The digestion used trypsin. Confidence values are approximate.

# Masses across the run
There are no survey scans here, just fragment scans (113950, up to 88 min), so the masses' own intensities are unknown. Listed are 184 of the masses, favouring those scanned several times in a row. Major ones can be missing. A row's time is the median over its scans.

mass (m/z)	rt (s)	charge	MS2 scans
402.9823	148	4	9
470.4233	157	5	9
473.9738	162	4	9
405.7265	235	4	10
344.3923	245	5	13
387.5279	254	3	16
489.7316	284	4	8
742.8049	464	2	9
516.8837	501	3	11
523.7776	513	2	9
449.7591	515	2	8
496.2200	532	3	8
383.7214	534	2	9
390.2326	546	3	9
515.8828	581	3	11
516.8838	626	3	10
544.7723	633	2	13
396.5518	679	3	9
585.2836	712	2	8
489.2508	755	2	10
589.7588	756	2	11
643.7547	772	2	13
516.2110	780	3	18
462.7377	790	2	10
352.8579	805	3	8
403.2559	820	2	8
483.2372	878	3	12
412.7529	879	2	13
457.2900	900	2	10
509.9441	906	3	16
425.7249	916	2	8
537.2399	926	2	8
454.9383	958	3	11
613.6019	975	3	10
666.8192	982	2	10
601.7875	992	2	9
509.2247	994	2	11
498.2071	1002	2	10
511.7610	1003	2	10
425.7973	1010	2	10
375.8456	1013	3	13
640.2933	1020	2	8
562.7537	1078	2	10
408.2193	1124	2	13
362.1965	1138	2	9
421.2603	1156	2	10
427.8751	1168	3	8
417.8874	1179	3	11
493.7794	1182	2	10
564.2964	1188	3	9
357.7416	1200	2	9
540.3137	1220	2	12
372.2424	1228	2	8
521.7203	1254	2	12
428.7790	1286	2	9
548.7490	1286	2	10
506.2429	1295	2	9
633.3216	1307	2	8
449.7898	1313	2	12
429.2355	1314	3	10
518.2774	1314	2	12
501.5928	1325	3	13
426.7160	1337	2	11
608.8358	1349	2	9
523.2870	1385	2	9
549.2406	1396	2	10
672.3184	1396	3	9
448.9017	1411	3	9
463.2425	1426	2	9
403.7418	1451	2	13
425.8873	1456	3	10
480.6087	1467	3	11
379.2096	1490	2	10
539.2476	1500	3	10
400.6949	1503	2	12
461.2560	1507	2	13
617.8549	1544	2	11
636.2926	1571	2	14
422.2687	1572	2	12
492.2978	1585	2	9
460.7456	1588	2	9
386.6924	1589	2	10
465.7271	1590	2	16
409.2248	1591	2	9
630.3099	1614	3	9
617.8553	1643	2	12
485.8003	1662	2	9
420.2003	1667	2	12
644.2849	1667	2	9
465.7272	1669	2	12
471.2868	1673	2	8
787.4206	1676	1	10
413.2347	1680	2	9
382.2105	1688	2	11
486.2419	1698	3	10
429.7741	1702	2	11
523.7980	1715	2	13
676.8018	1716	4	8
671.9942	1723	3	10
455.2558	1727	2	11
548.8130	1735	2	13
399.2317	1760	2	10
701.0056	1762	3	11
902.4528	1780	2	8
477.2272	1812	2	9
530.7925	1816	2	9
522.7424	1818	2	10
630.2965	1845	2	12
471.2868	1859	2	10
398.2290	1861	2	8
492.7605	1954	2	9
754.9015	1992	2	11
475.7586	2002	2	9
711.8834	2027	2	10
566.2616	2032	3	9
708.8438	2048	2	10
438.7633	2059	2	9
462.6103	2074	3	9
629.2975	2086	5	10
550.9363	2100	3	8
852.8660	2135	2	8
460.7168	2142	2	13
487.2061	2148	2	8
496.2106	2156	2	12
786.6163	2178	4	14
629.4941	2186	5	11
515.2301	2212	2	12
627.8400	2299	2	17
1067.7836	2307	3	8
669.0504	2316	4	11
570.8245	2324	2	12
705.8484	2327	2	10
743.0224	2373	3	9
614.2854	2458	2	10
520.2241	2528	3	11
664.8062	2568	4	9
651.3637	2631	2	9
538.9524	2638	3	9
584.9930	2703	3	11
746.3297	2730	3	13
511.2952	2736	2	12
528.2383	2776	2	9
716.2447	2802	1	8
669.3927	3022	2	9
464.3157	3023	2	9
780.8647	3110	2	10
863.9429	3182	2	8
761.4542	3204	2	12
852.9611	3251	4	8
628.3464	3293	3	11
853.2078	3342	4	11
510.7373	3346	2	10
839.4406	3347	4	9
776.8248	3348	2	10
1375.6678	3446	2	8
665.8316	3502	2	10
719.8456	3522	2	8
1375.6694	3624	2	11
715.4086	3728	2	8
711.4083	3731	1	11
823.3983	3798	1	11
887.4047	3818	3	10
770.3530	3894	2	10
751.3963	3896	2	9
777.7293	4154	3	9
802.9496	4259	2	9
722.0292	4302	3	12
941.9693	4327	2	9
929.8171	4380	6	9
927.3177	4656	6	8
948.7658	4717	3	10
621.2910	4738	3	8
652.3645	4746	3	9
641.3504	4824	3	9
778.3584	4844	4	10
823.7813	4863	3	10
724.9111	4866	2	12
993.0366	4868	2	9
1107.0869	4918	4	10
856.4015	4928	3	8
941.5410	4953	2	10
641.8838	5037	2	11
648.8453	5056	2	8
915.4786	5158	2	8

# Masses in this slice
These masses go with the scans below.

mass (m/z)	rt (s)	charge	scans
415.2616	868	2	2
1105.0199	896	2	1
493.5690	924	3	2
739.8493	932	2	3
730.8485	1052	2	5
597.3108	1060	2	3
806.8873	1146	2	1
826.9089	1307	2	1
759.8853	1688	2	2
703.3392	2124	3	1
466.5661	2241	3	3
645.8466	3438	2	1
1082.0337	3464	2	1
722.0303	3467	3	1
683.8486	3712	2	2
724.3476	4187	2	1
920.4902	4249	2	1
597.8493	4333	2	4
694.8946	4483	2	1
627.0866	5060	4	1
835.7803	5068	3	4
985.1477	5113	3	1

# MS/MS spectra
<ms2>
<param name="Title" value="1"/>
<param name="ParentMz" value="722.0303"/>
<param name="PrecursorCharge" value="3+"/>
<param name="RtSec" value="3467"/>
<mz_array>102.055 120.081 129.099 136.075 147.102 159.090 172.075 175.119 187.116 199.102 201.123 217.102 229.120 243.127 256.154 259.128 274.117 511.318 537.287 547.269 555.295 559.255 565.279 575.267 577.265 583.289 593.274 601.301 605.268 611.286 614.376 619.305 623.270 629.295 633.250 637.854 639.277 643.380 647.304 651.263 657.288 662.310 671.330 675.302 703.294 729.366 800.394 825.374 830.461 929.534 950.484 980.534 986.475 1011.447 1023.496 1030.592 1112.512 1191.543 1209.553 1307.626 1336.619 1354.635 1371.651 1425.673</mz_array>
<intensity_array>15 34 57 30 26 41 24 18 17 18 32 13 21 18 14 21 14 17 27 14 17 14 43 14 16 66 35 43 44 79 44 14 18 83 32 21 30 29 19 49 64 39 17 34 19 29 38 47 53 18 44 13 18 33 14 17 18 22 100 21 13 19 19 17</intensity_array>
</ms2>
Assignments: 175.12 (y1), 662.31 (y5), 825.37 (y6), 1011.45 (y7), 1112.51 (y8), 1209.55 (y9), 172.08 (b2), 671.33 (b7), 1191.54 (y9-H2O), 102.06 (imm. E), 136.08 (imm. Y), 159.09 (imm. W)
Peptide call: GNITDVAIAVPTWYTEEQR isolated at M+1
Confidence in the match: highly likely, 90%

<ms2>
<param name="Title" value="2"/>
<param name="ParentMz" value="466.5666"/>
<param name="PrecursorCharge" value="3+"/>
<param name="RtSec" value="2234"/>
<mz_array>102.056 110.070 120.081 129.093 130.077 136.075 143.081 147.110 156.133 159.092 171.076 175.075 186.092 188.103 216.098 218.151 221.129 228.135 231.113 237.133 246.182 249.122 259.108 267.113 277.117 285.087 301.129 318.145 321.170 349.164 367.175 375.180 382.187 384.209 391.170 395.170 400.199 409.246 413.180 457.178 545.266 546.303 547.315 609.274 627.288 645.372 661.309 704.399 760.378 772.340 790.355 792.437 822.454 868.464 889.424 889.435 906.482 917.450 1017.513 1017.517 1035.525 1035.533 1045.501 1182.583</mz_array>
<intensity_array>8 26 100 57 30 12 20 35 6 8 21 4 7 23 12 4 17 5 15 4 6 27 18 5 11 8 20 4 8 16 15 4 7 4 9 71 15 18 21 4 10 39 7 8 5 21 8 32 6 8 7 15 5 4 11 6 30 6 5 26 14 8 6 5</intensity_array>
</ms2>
Assignments: 147.11 (y1), 246.18 (y2), 409.25 (y3), 546.30 (y4), 645.37 (y5), 792.44 (y6), 906.48 (y7), 1035.53 (y8), 1182.58 (y9), 216.10 (b2), 1017.51 (y8-H2O), 188.10 (a2), 400.20 (VHY internal), 102.06 (imm. E), 110.07 (imm. H), 120.08 (imm. F), 136.08 (imm. Y)
Peptide call: NTFENFVHYVK
Confidence in the match: almost certain, 99%

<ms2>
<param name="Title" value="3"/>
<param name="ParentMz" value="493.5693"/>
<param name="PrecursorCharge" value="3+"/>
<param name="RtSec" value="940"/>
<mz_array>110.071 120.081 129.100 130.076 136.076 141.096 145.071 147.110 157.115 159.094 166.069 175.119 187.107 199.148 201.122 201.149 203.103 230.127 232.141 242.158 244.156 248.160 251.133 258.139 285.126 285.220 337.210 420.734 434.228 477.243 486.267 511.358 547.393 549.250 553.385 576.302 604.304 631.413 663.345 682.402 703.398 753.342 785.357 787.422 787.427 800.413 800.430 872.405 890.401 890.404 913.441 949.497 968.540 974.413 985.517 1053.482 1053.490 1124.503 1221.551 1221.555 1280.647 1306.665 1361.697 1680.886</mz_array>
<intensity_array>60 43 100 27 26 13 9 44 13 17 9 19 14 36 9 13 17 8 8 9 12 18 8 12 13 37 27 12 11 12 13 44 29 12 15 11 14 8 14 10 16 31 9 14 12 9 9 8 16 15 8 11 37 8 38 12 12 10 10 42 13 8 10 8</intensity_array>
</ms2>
Assignments: 248.16 (y2), 434.23 (y4), 549.25 (y5), 753.34 (y7), 890.40 (y8), 1124.50 (y10), 1221.56 (y11), 110.07 (imm. H), 120.08 (imm. F), 136.08 (imm. Y)
Peptide call: SGIPAYHGFDGETK
Confidence in the match: almost certain, 99%

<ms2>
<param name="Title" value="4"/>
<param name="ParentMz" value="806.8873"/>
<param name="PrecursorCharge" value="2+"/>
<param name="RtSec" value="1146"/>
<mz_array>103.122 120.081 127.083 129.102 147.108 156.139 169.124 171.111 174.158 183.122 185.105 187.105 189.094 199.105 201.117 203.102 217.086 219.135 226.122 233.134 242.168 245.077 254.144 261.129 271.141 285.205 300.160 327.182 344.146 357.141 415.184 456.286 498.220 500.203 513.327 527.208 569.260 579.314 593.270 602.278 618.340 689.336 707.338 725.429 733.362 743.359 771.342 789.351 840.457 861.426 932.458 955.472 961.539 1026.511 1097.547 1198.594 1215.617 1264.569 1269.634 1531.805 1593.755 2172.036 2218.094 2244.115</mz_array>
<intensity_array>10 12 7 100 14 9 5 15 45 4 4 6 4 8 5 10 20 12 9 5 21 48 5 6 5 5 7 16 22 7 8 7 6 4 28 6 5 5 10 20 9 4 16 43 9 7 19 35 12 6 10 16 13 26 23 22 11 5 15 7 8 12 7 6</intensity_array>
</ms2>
Assignments: 725.43 (y7), 840.46 (y8), 955.47 (y9), 1026.51 (y10), 1097.55 (y11), 1198.59 (y12), 1269.63 (y13), 245.08 (b2), 344.15 (b3), 415.18 (b4), 129.10 (y1-H2O), 498.22 (b5-H2O), 569.26 (b6-H2O), 217.09 (a2), 579.31 (PDGPVI internal)
Peptide call: DEVATAADDPDGPVIK
Confidence in the match: almost certain, 99%

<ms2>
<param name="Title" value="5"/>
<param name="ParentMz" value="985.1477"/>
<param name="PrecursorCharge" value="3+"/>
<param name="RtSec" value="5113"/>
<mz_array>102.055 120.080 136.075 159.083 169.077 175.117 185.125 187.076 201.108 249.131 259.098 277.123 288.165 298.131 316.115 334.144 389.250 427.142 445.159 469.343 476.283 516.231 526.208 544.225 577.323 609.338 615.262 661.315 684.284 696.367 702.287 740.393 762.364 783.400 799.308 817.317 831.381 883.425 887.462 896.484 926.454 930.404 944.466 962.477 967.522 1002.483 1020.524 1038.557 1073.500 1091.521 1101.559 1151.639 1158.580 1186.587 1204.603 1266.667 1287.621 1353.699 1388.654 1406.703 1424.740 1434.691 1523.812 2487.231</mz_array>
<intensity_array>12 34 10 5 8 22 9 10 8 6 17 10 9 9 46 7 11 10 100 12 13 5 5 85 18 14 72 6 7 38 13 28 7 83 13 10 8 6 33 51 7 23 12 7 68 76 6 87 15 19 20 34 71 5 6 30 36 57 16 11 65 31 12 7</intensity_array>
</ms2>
Assignments: 175.12 (y1), 389.25 (y3), 476.28 (y4), 577.32 (y5), 740.39 (y6), 887.46 (y7), 1002.48 (y8), 1101.56 (y9), 1158.58 (y10), 1287.62 (y11), 1434.69 (y12), 185.13 (b2), 661.32 (b7), 762.36 (b8), 962.48 (b10), 1091.52 (b11), 1204.60 (b12), 831.38 (b9-H2O), 944.47 (b10-H2O), 1073.50 (b11-H2O), 1186.59 (b12-H2O), 1388.65 (b14-H2O), 102.06 (imm. E), 120.08 (imm. F), 136.08 (imm. Y)
Peptide call: ALSSSSQTSIEIDSLFEGVDFYTSITR
Confidence in the match: almost certain, 99%

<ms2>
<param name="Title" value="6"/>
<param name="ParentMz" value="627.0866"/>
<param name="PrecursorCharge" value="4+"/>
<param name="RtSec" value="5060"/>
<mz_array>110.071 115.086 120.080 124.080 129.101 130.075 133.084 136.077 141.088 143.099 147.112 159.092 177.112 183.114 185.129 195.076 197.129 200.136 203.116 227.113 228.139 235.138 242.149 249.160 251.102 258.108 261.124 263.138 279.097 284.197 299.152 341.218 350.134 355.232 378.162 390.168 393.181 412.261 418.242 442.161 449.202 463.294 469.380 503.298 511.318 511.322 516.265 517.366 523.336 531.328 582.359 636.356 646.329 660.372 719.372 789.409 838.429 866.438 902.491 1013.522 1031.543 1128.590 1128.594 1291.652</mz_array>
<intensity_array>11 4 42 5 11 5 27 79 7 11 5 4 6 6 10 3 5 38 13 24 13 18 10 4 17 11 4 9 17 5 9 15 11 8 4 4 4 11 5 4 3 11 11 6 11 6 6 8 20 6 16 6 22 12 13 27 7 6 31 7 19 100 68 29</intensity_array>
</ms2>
Assignments: 418.24 (y3), 531.33 (y4), 660.37 (y5), 789.41 (y6), 902.49 (y7), 1031.54 (y8), 516.27 (y8++), 1128.59 (y9), 1291.65 (y10), 646.33 (y10++), 228.14 (b2), 341.22 (b3), 412.26 (b4), 511.32 (b5), 582.36 (b6), 1013.52 (y8-H2O), 200.14 (a2), 185.13 (LA internal), 242.15 (AVA internal), 251.10 (DY-CO internal), 258.11 (AAD internal), 261.12 (YP internal), 263.14 (YV internal), 279.10 (DY internal), 284.20 (LAV internal), 350.13 (ADY internal), 355.23 (LAVA internal), 390.17 (YPE internal), 449.20 (ADYV internal), 136.08 (imm. Y)
Peptide call: NLLAVAIAADYVYPEIEELKDR
Confidence in the match: almost certain, 99%

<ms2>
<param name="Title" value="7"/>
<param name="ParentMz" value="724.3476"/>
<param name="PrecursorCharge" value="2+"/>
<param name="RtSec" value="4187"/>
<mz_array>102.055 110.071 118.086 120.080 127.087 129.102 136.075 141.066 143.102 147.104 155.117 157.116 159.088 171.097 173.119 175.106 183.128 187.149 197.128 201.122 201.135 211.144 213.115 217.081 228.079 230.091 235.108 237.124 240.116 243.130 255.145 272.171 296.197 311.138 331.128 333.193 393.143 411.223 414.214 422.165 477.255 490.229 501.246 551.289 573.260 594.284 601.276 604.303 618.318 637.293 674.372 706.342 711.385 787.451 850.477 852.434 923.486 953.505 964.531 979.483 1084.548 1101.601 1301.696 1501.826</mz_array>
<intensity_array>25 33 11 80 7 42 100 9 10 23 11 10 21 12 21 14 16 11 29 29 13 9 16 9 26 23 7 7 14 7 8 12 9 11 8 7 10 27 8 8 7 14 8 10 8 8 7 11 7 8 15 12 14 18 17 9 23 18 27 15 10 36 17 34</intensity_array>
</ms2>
Assignments: 118.09 (y1), 175.11 (y2), 618.32 (y6), 201.12 (b2), 601.28 (y6-NH3), 422.17 (SGNY internal), 490.23 (FLDN internal), 120.08 (imm. F), 136.08 (imm. Y)
Peptide call: LSGNYFFLDNTGV isolated at M+1
Confidence in the match: less likely, 35%
Runners-up: LSGN(deam)YFFLDNTGV - less likely, 5%
The 1 Da shift has two readings: isotope or deamidation.

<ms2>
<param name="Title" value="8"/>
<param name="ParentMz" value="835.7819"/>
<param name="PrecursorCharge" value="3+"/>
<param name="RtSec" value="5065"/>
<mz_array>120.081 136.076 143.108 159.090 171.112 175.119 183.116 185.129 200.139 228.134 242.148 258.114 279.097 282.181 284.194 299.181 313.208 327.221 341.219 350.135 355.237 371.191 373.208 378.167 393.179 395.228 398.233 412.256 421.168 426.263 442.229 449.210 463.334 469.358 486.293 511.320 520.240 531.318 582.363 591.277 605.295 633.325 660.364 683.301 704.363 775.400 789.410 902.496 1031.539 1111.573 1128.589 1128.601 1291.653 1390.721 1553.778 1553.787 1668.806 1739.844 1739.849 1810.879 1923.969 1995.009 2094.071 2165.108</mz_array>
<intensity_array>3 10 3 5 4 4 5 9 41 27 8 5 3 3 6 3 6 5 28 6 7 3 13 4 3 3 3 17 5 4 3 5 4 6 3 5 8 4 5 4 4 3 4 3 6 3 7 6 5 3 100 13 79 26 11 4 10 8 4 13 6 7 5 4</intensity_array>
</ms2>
The same neutral mass as scan 6, at another charge and at about the same time. Recurring here: that scan's b5, b6, y5, y6, y7, y8, y9 and y10.
Assignments: 175.12 (y1), 660.36 (y5), 789.41 (y6), 902.50 (y7), 1031.54 (y8), 1128.59 (y9), 1291.65 (y10), 1390.72 (y11), 1553.79 (y12), 1668.81 (y13), 1739.85 (y14), 1810.88 (y15), 1923.97 (y16), 1995.01 (y17), 2094.07 (y18), 2165.11 (y19), 228.13 (b2), 341.22 (b3), 412.26 (b4), 511.32 (b5), 582.36 (b6), 1111.57 (y9-NH3), 395.23 (b4-NH3), 200.14 (a2), 171.11 (AV internal), 185.13 (LA internal), 242.15 (AVA internal), 279.10 (DY internal), 350.14 (ADY internal), 371.19 (IAAD internal), 378.17 (DYV internal), 136.08 (imm. Y)
Peptide call: NLLAVAIAADYVYPEIEELKDR
Confidence in the match: almost certain, 99%

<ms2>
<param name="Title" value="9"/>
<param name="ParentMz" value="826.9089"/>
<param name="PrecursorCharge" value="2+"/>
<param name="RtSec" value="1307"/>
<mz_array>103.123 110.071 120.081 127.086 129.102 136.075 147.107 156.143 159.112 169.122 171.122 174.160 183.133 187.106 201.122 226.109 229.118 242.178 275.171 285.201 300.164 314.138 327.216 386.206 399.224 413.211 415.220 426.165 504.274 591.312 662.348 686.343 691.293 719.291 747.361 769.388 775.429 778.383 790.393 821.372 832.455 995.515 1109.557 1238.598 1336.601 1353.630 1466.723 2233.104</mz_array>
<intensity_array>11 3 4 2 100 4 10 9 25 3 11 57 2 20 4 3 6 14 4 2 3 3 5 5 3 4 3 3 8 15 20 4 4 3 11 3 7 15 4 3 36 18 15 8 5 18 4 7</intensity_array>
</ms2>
Assignments: 275.17 (y2), 504.27 (y4), 591.31 (y5), 662.35 (y6), 775.43 (y7), 832.46 (y8), 995.52 (y9), 1109.56 (y10), 1238.60 (y11), 1353.63 (y12), 1466.72 (y13), 187.11 (b2), 415.22 (b4), 821.37 (b7), 129.10 (y1-H2O), 386.21 (y3-NH3), 1336.60 (y12-NH3), 159.11 (a2), 201.12 (ID-CO internal), 229.12 (ID internal), 136.08 (imm. Y)
Peptide call: SVIDENYGLASTQQK
Confidence in the match: almost certain, 99%

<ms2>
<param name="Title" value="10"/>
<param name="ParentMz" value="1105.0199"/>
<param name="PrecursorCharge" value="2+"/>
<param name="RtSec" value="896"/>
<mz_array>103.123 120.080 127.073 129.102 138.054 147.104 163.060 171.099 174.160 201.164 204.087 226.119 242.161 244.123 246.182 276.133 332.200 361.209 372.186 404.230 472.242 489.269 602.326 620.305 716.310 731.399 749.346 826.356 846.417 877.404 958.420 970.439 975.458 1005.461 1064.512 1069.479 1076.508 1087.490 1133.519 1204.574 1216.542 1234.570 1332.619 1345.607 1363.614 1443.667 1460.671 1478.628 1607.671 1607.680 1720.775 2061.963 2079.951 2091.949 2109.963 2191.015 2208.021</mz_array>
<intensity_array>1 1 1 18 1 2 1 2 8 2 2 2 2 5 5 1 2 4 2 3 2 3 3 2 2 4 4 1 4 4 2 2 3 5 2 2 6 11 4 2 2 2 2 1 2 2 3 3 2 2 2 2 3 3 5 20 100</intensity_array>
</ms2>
Assignments: 1234.57 (y9), 1363.61 (y10), 1478.63 (y11), 1607.68 (y12), 1720.78 (y13), 489.27 (b4), 846.42 (b7), 975.46 (b8), 129.10 (y1-H2O), 1345.61 (y10-H2O), 120.08 (imm. F)
Peptide call: DFIIIEDEPYYFLQM(ox)EK
Confidence in the match: more likely than not, 80%
Runners-up: DFIIIEDEP(ox)YYFLQMEK - less likely, 10%
Too few site-determining ions to place the modification firmly.

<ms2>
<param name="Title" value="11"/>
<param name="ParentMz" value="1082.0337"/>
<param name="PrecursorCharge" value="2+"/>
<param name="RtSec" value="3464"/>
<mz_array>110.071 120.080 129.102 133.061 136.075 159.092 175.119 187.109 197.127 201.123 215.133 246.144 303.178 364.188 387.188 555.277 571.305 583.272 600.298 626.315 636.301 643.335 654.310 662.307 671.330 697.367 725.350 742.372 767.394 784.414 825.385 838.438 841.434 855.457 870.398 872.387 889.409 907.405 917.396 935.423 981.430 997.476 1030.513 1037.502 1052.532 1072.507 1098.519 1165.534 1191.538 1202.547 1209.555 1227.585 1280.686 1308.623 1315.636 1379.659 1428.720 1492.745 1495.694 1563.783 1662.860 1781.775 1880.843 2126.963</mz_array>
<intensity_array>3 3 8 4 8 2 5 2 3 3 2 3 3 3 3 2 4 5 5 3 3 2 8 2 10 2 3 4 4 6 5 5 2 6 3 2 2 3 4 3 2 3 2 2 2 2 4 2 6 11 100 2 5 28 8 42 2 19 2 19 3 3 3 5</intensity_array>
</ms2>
Assignments: 175.12 (y1), 303.18 (y2), 662.31 (y5), 1209.56 (y9), 1308.62 (y10), 1379.66 (y11), 1492.75 (y12), 1563.78 (y13), 1662.86 (y14), 600.30 (b6), 671.33 (b7), 784.41 (b8), 855.46 (b9), 1191.54 (y9-H2O), 583.27 (b6-NH3), 654.31 (b7-NH3), 767.39 (b8-NH3), 838.44 (b9-NH3), 197.13 (VP internal), 387.19 (TDVA internal), 136.08 (imm. Y), 159.09 (imm. W)
Peptide call: GNITDVAIAVPTWYTEEQR
Confidence in the match: highly likely, 90%

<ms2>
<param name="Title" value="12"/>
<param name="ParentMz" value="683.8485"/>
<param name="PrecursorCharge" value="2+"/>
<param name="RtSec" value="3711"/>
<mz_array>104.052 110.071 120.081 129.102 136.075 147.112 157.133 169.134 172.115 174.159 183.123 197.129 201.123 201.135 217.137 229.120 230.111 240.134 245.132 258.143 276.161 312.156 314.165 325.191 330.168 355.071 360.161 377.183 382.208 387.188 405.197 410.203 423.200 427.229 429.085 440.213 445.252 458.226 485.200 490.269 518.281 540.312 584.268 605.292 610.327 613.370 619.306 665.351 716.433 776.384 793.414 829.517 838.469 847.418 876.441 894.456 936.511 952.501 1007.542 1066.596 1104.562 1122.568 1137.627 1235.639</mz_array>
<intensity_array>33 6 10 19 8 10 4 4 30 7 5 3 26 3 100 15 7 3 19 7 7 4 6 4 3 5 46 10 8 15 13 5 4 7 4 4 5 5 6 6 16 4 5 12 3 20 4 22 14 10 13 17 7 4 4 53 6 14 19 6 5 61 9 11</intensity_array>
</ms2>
Assignments: 147.11 (y1), 405.20 (y3), 518.28 (y4), 665.35 (y5), 793.41 (y6), 894.46 (y7), 1007.54 (y8), 1122.57 (y9), 1235.64 (y10), 245.13 (b2), 360.16 (b3), 129.10 (y1-H2O), 258.14 (y2-H2O), 387.19 (y3-H2O), 776.38 (y6-NH3), 876.44 (y7-H2O), 1104.56 (y9-H2O), 217.14 (a2), 201.12 (LD-CO internal), 229.12 (LD internal), 312.16 (DIT-H2O internal), 330.17 (DIT internal), 377.18 (TQF internal), 458.23 (DITQ internal), 490.27 (ITQF internal), 104.05 (imm. M), 120.08 (imm. F)
Peptide call: MLDITQFIEEK
Confidence in the match: almost certain, 99%

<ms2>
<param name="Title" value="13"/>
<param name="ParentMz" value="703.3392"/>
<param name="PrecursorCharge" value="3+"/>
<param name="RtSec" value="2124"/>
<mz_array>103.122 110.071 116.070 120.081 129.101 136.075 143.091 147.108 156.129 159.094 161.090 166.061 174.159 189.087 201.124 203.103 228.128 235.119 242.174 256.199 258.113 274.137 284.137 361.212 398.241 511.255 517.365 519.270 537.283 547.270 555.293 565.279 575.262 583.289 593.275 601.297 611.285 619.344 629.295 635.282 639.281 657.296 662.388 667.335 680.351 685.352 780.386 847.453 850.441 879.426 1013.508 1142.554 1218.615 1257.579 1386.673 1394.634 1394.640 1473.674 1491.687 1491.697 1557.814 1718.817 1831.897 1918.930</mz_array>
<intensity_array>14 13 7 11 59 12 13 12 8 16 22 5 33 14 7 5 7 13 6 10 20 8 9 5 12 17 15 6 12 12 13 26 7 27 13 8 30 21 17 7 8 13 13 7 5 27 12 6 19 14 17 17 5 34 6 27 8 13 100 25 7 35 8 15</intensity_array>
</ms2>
Assignments: 662.39 (y6), 1013.51 (y9), 1142.55 (y10), 1394.63 (y12), 1491.69 (y13), 1718.82 (y16), 1831.90 (y17), 1918.93 (y18), 189.09 (b2), 850.44 (b9), 1257.58 (b12), 629.30 (b12++), 1473.67 (y13-H2O), 161.09 (a2), 110.07 (imm. H), 136.08 (imm. Y)
Peptide call: TSSLGGIPHDEYGMTSLSVR isolated at M+1
Confidence in the match: almost certain, 99%

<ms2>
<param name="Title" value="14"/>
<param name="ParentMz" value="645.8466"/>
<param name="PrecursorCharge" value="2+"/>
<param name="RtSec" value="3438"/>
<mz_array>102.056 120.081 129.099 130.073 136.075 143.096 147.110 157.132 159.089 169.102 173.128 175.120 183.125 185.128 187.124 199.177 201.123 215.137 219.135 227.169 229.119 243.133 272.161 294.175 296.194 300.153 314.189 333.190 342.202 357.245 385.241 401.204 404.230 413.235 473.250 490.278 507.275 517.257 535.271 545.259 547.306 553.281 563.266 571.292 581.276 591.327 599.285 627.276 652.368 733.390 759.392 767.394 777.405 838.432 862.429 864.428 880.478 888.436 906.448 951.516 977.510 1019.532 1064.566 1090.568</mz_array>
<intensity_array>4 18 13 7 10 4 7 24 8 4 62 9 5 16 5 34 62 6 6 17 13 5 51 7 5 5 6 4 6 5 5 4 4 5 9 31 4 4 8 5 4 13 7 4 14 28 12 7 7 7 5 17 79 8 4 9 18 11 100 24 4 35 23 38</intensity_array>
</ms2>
Assignments: 175.12 (y1), 490.28 (y4), 591.33 (y5), 777.41 (y6), 906.45 (y7), 1019.53 (y8), 1090.57 (y9), 201.12 (b2), 272.16 (b3), 385.24 (b4), 473.25 (y4-NH3), 759.39 (y6-H2O), 888.44 (y7-H2O), 173.13 (a2), 185.13 (LA internal), 215.14 (IE-CO internal), 243.13 (IE internal), 102.06 (imm. E), 120.08 (imm. F), 159.09 (imm. W)
Peptide call: SLAIEWTPFAR
Confidence in the match: almost certain, 99%

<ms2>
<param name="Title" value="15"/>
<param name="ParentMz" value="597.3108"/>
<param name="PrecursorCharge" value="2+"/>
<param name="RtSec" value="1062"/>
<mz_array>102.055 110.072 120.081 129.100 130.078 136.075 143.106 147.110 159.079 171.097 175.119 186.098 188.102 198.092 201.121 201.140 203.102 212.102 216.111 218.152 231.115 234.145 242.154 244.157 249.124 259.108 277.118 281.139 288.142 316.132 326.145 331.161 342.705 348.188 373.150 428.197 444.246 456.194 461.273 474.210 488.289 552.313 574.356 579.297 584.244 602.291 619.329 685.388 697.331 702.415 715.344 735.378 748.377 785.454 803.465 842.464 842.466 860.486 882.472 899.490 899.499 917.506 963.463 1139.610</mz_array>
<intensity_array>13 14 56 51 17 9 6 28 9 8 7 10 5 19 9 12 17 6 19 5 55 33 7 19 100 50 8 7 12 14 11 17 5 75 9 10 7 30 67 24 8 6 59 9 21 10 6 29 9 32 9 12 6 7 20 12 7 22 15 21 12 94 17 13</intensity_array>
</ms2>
Assignments: 234.15 (y2), 348.19 (y3), 461.27 (y4), 574.36 (y5), 702.42 (y6), 803.47 (y7), 860.49 (y8), 917.51 (y9), 277.12 (b2), 331.16 (y3-NH3), 444.25 (y4-NH3), 685.39 (y6-NH3), 342.71 (y6-H2O++), 785.45 (y7-H2O), 842.47 (y8-H2O), 899.50 (y9-H2O), 259.11 (b2-H2O), 316.13 (b3-H2O), 373.15 (b4-H2O), 715.34 (b7-H2O), 102.06 (a1), 249.12 (a2), 120.08 (imm. F)
Peptide call: EFGGTQIINSK
Confidence in the match: almost certain, 99%

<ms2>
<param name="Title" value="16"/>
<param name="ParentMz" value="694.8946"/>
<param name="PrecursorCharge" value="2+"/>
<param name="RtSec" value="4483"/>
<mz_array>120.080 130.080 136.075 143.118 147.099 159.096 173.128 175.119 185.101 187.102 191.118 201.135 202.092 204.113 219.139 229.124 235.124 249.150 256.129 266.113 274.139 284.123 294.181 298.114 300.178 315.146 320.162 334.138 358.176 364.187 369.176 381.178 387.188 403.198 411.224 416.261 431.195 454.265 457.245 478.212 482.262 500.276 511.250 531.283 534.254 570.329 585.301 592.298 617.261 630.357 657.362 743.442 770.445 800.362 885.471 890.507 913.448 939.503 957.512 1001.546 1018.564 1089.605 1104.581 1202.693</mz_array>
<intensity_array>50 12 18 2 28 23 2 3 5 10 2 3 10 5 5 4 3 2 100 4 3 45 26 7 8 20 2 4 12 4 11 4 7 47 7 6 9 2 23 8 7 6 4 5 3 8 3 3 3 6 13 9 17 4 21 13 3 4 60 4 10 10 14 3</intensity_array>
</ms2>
Assignments: 175.12 (y1), 416.26 (y4), 531.28 (y5), 630.36 (y6), 743.44 (y7), 890.51 (y8), 1018.56 (y9), 1089.61 (y10), 1202.69 (y11), 1001.55 (y9-NH3), 482.26 (b5-NH3), 120.08 (imm. F)
Peptide call: SVLAQFLVDAGIR
Confidence in the match: almost certain, 98%

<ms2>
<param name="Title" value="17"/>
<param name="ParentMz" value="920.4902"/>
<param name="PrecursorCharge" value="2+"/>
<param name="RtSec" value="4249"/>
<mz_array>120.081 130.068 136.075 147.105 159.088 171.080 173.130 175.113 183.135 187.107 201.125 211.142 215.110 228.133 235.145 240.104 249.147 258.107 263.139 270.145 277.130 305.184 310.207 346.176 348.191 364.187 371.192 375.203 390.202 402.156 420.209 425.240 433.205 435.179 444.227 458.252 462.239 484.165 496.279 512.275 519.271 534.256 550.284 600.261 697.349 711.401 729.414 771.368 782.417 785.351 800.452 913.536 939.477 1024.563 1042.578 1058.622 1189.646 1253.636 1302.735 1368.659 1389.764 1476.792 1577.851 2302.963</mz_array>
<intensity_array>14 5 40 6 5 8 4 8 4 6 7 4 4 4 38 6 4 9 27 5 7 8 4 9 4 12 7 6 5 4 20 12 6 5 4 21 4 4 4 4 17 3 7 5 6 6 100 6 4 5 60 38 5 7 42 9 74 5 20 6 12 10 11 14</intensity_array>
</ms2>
Assignments: 305.18 (y3), 420.21 (y4), 729.41 (y7), 800.45 (y8), 913.54 (y9), 1042.58 (y10), 1189.65 (y11), 1302.74 (y12), 1389.76 (y13), 1476.79 (y14), 1577.85 (y15), 263.14 (b2), 364.19 (b3), 201.13 (y2-NH3), 711.40 (y7-H2O), 1024.56 (y10-H2O), 346.18 (b3-H2O), 433.21 (b4-H2O), 235.15 (a2), 211.14 (PL internal), 348.19 (SLF internal), 390.20 (LFE internal), 425.24 (PLVD internal), 512.28 (PLVDS internal), 120.08 (imm. F), 136.08 (imm. Y)
Peptide call: YVTSSLFELAPLVDSAK
Confidence in the match: almost certain, 99%

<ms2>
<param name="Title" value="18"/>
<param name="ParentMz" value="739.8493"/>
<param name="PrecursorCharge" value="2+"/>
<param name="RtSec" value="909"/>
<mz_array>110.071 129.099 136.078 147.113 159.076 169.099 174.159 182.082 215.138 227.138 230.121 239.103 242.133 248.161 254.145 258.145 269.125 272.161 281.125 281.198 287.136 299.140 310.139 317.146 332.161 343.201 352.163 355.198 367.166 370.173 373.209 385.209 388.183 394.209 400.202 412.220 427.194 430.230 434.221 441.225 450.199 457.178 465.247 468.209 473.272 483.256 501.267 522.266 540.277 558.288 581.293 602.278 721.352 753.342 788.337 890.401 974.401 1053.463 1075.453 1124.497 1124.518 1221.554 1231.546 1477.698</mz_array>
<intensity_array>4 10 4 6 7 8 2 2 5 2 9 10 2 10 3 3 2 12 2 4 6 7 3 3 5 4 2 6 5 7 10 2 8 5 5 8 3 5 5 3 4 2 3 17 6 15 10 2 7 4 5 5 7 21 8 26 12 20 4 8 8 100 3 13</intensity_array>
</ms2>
The same neutral mass as scan 3, in a different charge state. Recurring here: scan 3's y2, y4, y7, y8, y10 and y11.
Assignments: 147.11 (y1), 248.16 (y2), 434.22 (y4), 753.34 (y7), 890.40 (y8), 1053.46 (y9), 1124.50 (y10), 1221.55 (y11), 258.15 (b3), 355.20 (b4), 1231.55 (b12), 602.28 (y11-H2O++), 169.10 (PA internal), 332.16 (PAY internal), 110.07 (imm. H), 136.08 (imm. Y)
Peptide call: SGIPAYHGFDGETK
Confidence in the match: almost certain, 98%

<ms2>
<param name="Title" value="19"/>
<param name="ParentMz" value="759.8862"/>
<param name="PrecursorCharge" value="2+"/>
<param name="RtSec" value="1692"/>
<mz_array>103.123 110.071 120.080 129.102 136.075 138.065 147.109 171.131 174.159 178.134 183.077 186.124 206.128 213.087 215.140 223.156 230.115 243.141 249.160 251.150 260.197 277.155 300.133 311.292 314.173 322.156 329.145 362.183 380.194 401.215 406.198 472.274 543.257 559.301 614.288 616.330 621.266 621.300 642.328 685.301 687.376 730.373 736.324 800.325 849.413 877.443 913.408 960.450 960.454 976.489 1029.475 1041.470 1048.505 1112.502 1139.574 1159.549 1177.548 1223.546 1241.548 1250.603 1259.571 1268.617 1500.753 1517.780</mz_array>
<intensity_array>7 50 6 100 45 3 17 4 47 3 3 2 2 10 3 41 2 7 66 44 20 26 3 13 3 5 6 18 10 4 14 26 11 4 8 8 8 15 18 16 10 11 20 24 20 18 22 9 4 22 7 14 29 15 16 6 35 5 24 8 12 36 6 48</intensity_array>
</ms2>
Assignments: 260.20 (y2), 472.27 (y4), 616.33 (y6), 730.37 (y7), 877.44 (y8), 1139.57 (y10), 1268.62 (y11), 251.15 (b2), 380.19 (b3), 543.26 (b4), 642.33 (b5), 960.45 (b8), 1259.57 (b11), 129.10 (y1-H2O), 1250.60 (y11-H2O), 362.18 (b3-H2O), 1029.48 (b9-H2O), 223.16 (a2), 406.20 (LEY internal), 110.07 (imm. H), 120.08 (imm. F), 136.08 (imm. Y)
Peptide call: HLEYVFNGSPDIK
Confidence in the match: almost certain, 99%

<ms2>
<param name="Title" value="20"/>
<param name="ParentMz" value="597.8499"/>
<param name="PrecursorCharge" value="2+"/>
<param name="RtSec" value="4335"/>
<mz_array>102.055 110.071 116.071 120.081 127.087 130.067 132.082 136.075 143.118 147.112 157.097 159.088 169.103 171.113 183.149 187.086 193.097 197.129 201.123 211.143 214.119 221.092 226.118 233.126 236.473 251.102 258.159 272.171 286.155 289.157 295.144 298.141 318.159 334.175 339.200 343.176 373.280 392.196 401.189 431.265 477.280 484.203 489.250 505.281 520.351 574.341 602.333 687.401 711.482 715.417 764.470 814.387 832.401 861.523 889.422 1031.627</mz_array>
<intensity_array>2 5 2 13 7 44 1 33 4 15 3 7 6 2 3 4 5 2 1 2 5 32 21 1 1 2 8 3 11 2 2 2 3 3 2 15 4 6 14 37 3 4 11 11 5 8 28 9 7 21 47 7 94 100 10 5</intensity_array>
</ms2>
Assignments: 147.11 (y1), 373.28 (y3), 520.35 (y4), 764.47 (y6), 861.52 (y7), 431.27 (y7++), 1031.63 (y9), 221.09 (b2), 334.18 (b3), 193.10 (a2), 143.12 (GL-CO internal), 171.11 (GL internal), 183.15 (LP-CO internal), 211.14 (LP internal), 295.14 (FF internal), 392.20 (PFF internal), 489.25 (PPFF internal), 505.28 (PFFL internal), 602.33 (PPFFL internal), 715.42 (PPFFLI internal), 120.08 (imm. F), 136.08 (imm. Y)
Peptide call: YGLPPFFLIK
Confidence in the match: almost certain, 99%

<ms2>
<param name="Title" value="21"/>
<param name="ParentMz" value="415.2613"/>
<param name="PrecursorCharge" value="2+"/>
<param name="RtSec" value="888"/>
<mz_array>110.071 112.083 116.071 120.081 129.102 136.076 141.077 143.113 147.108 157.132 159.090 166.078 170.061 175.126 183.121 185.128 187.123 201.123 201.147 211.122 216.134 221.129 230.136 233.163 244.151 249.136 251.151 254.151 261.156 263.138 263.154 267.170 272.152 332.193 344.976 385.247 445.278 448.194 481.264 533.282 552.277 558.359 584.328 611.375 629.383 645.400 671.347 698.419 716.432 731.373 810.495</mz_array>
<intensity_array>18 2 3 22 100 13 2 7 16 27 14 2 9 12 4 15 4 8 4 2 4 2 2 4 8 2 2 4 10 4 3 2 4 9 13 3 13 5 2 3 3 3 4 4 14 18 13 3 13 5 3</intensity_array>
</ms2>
Assignments: 261.16 (y2), 332.19 (y3), 445.28 (y4), 558.36 (y5), 645.40 (y6), 716.43 (y7), 185.13 (b2), 385.25 (b4), 129.10 (y1-H2O), 698.42 (y7-H2O), 254.15 (b3-H2O), 157.13 (a2)
Peptide call: LASILANK
Confidence in the match: almost certain, 99%

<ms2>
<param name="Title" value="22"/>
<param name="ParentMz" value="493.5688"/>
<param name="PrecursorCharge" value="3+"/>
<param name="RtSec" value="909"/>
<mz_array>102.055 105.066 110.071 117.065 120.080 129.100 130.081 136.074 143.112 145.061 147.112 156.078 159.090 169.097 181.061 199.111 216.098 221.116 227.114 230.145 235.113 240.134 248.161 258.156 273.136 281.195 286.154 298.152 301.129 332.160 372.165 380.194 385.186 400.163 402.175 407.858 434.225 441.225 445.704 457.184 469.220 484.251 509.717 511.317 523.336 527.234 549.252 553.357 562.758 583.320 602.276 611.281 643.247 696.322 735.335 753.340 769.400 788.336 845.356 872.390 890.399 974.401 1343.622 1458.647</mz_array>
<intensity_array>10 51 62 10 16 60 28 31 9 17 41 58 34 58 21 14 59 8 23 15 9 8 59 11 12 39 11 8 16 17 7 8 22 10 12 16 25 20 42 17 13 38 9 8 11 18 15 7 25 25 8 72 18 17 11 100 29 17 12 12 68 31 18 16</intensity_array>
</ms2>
Same neutral mass as scan 18, at another charge and at about the same time. The peaks in common include that scan's y1, y2, y4, y7 and y8.
Assignments: 147.11 (y1), 248.16 (y2), 434.23 (y4), 549.25 (y5), 696.32 (y6), 753.34 (y7), 890.40 (y8), 445.70 (y8++), 527.23 (y9++), 562.76 (y10++), 611.28 (y11++), 407.86 (y11+++), 145.06 (b2), 735.34 (y7-H2O), 872.39 (y8-H2O), 602.28 (y11-H2O++), 240.13 (b3-H2O), 117.07 (a2), 169.10 (PA internal), 273.14 (YH-CO internal), 301.13 (YH internal), 332.16 (PAY internal), 372.17 (AYH internal), 457.18 (HGFD internal), 469.22 (PAYH internal), 102.06 (imm. E), 110.07 (imm. H), 120.08 (imm. F), 136.07 (imm. Y)
Peptide call: SGIPAYHGFDGETK
Confidence in the match: almost certain, 99%

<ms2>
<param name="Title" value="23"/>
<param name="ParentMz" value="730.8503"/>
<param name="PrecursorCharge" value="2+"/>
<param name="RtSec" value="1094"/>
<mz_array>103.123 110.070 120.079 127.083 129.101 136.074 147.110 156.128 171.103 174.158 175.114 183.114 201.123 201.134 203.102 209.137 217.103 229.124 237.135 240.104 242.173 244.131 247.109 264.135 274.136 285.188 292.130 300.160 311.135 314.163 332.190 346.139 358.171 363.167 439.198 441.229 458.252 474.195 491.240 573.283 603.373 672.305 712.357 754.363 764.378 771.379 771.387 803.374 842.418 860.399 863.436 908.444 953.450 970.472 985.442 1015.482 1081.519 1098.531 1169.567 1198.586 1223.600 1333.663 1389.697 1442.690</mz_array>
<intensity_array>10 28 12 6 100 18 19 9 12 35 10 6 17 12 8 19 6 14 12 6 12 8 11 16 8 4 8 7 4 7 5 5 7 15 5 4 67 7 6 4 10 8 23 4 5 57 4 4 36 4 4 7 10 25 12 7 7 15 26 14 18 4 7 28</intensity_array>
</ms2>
Assignments: 458.25 (y3), 573.28 (y4), 771.38 (y6), 842.42 (y7), 970.47 (y8), 1098.53 (y9), 1169.57 (y10), 292.13 (b2), 363.17 (b3), 441.23 (y3-NH3), 754.36 (y6-NH3), 953.45 (y8-NH3), 1081.52 (y9-NH3), 346.14 (b3-NH3), 474.20 (b4-NH3), 672.31 (b6-H2O), 985.44 (b9-H2O), 264.14 (a2), 136.07 (imm. Y)
Peptide call: QYAQQAPTDPWR
Confidence in the match: almost certain, 99%

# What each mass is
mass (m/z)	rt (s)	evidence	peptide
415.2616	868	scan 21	LASILANK
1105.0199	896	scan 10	DFIIIEDEPYYFLQM(ox)EK (site uncertain)
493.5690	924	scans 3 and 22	SGIPAYHGFDGETK
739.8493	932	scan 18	SGIPAYHGFDGETK
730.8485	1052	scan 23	QYAQQAPTDPWR
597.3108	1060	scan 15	EFGGTQIINSK
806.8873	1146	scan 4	DEVATAADDPDGPVIK
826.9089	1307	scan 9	SVIDENYGLASTQQK
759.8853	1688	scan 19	HLEYVFNGSPDIK
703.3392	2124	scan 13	TSSLGGIPHDEYGMTSLSVR isolated at M+1
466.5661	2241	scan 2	NTFENFVHYVK
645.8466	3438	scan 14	SLAIEWTPFAR
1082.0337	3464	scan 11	GNITDVAIAVPTWYTEEQR
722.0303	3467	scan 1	GNITDVAIAVPTWYTEEQR isolated at M+1
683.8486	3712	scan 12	MLDITQFIEEK
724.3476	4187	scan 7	LSGNYFFLDNTGV isolated at M+1 (only a guess)
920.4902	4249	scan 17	YVTSSLFELAPLVDSAK
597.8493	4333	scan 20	YGLPPFFLIK
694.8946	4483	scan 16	SVLAQFLVDAGIR
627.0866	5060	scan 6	NLLAVAIAADYVYPEIEELKDR
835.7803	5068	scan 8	NLLAVAIAADYVYPEIEELKDR
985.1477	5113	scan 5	ALSSSSQTSIEIDSLFEGVDFYTSITR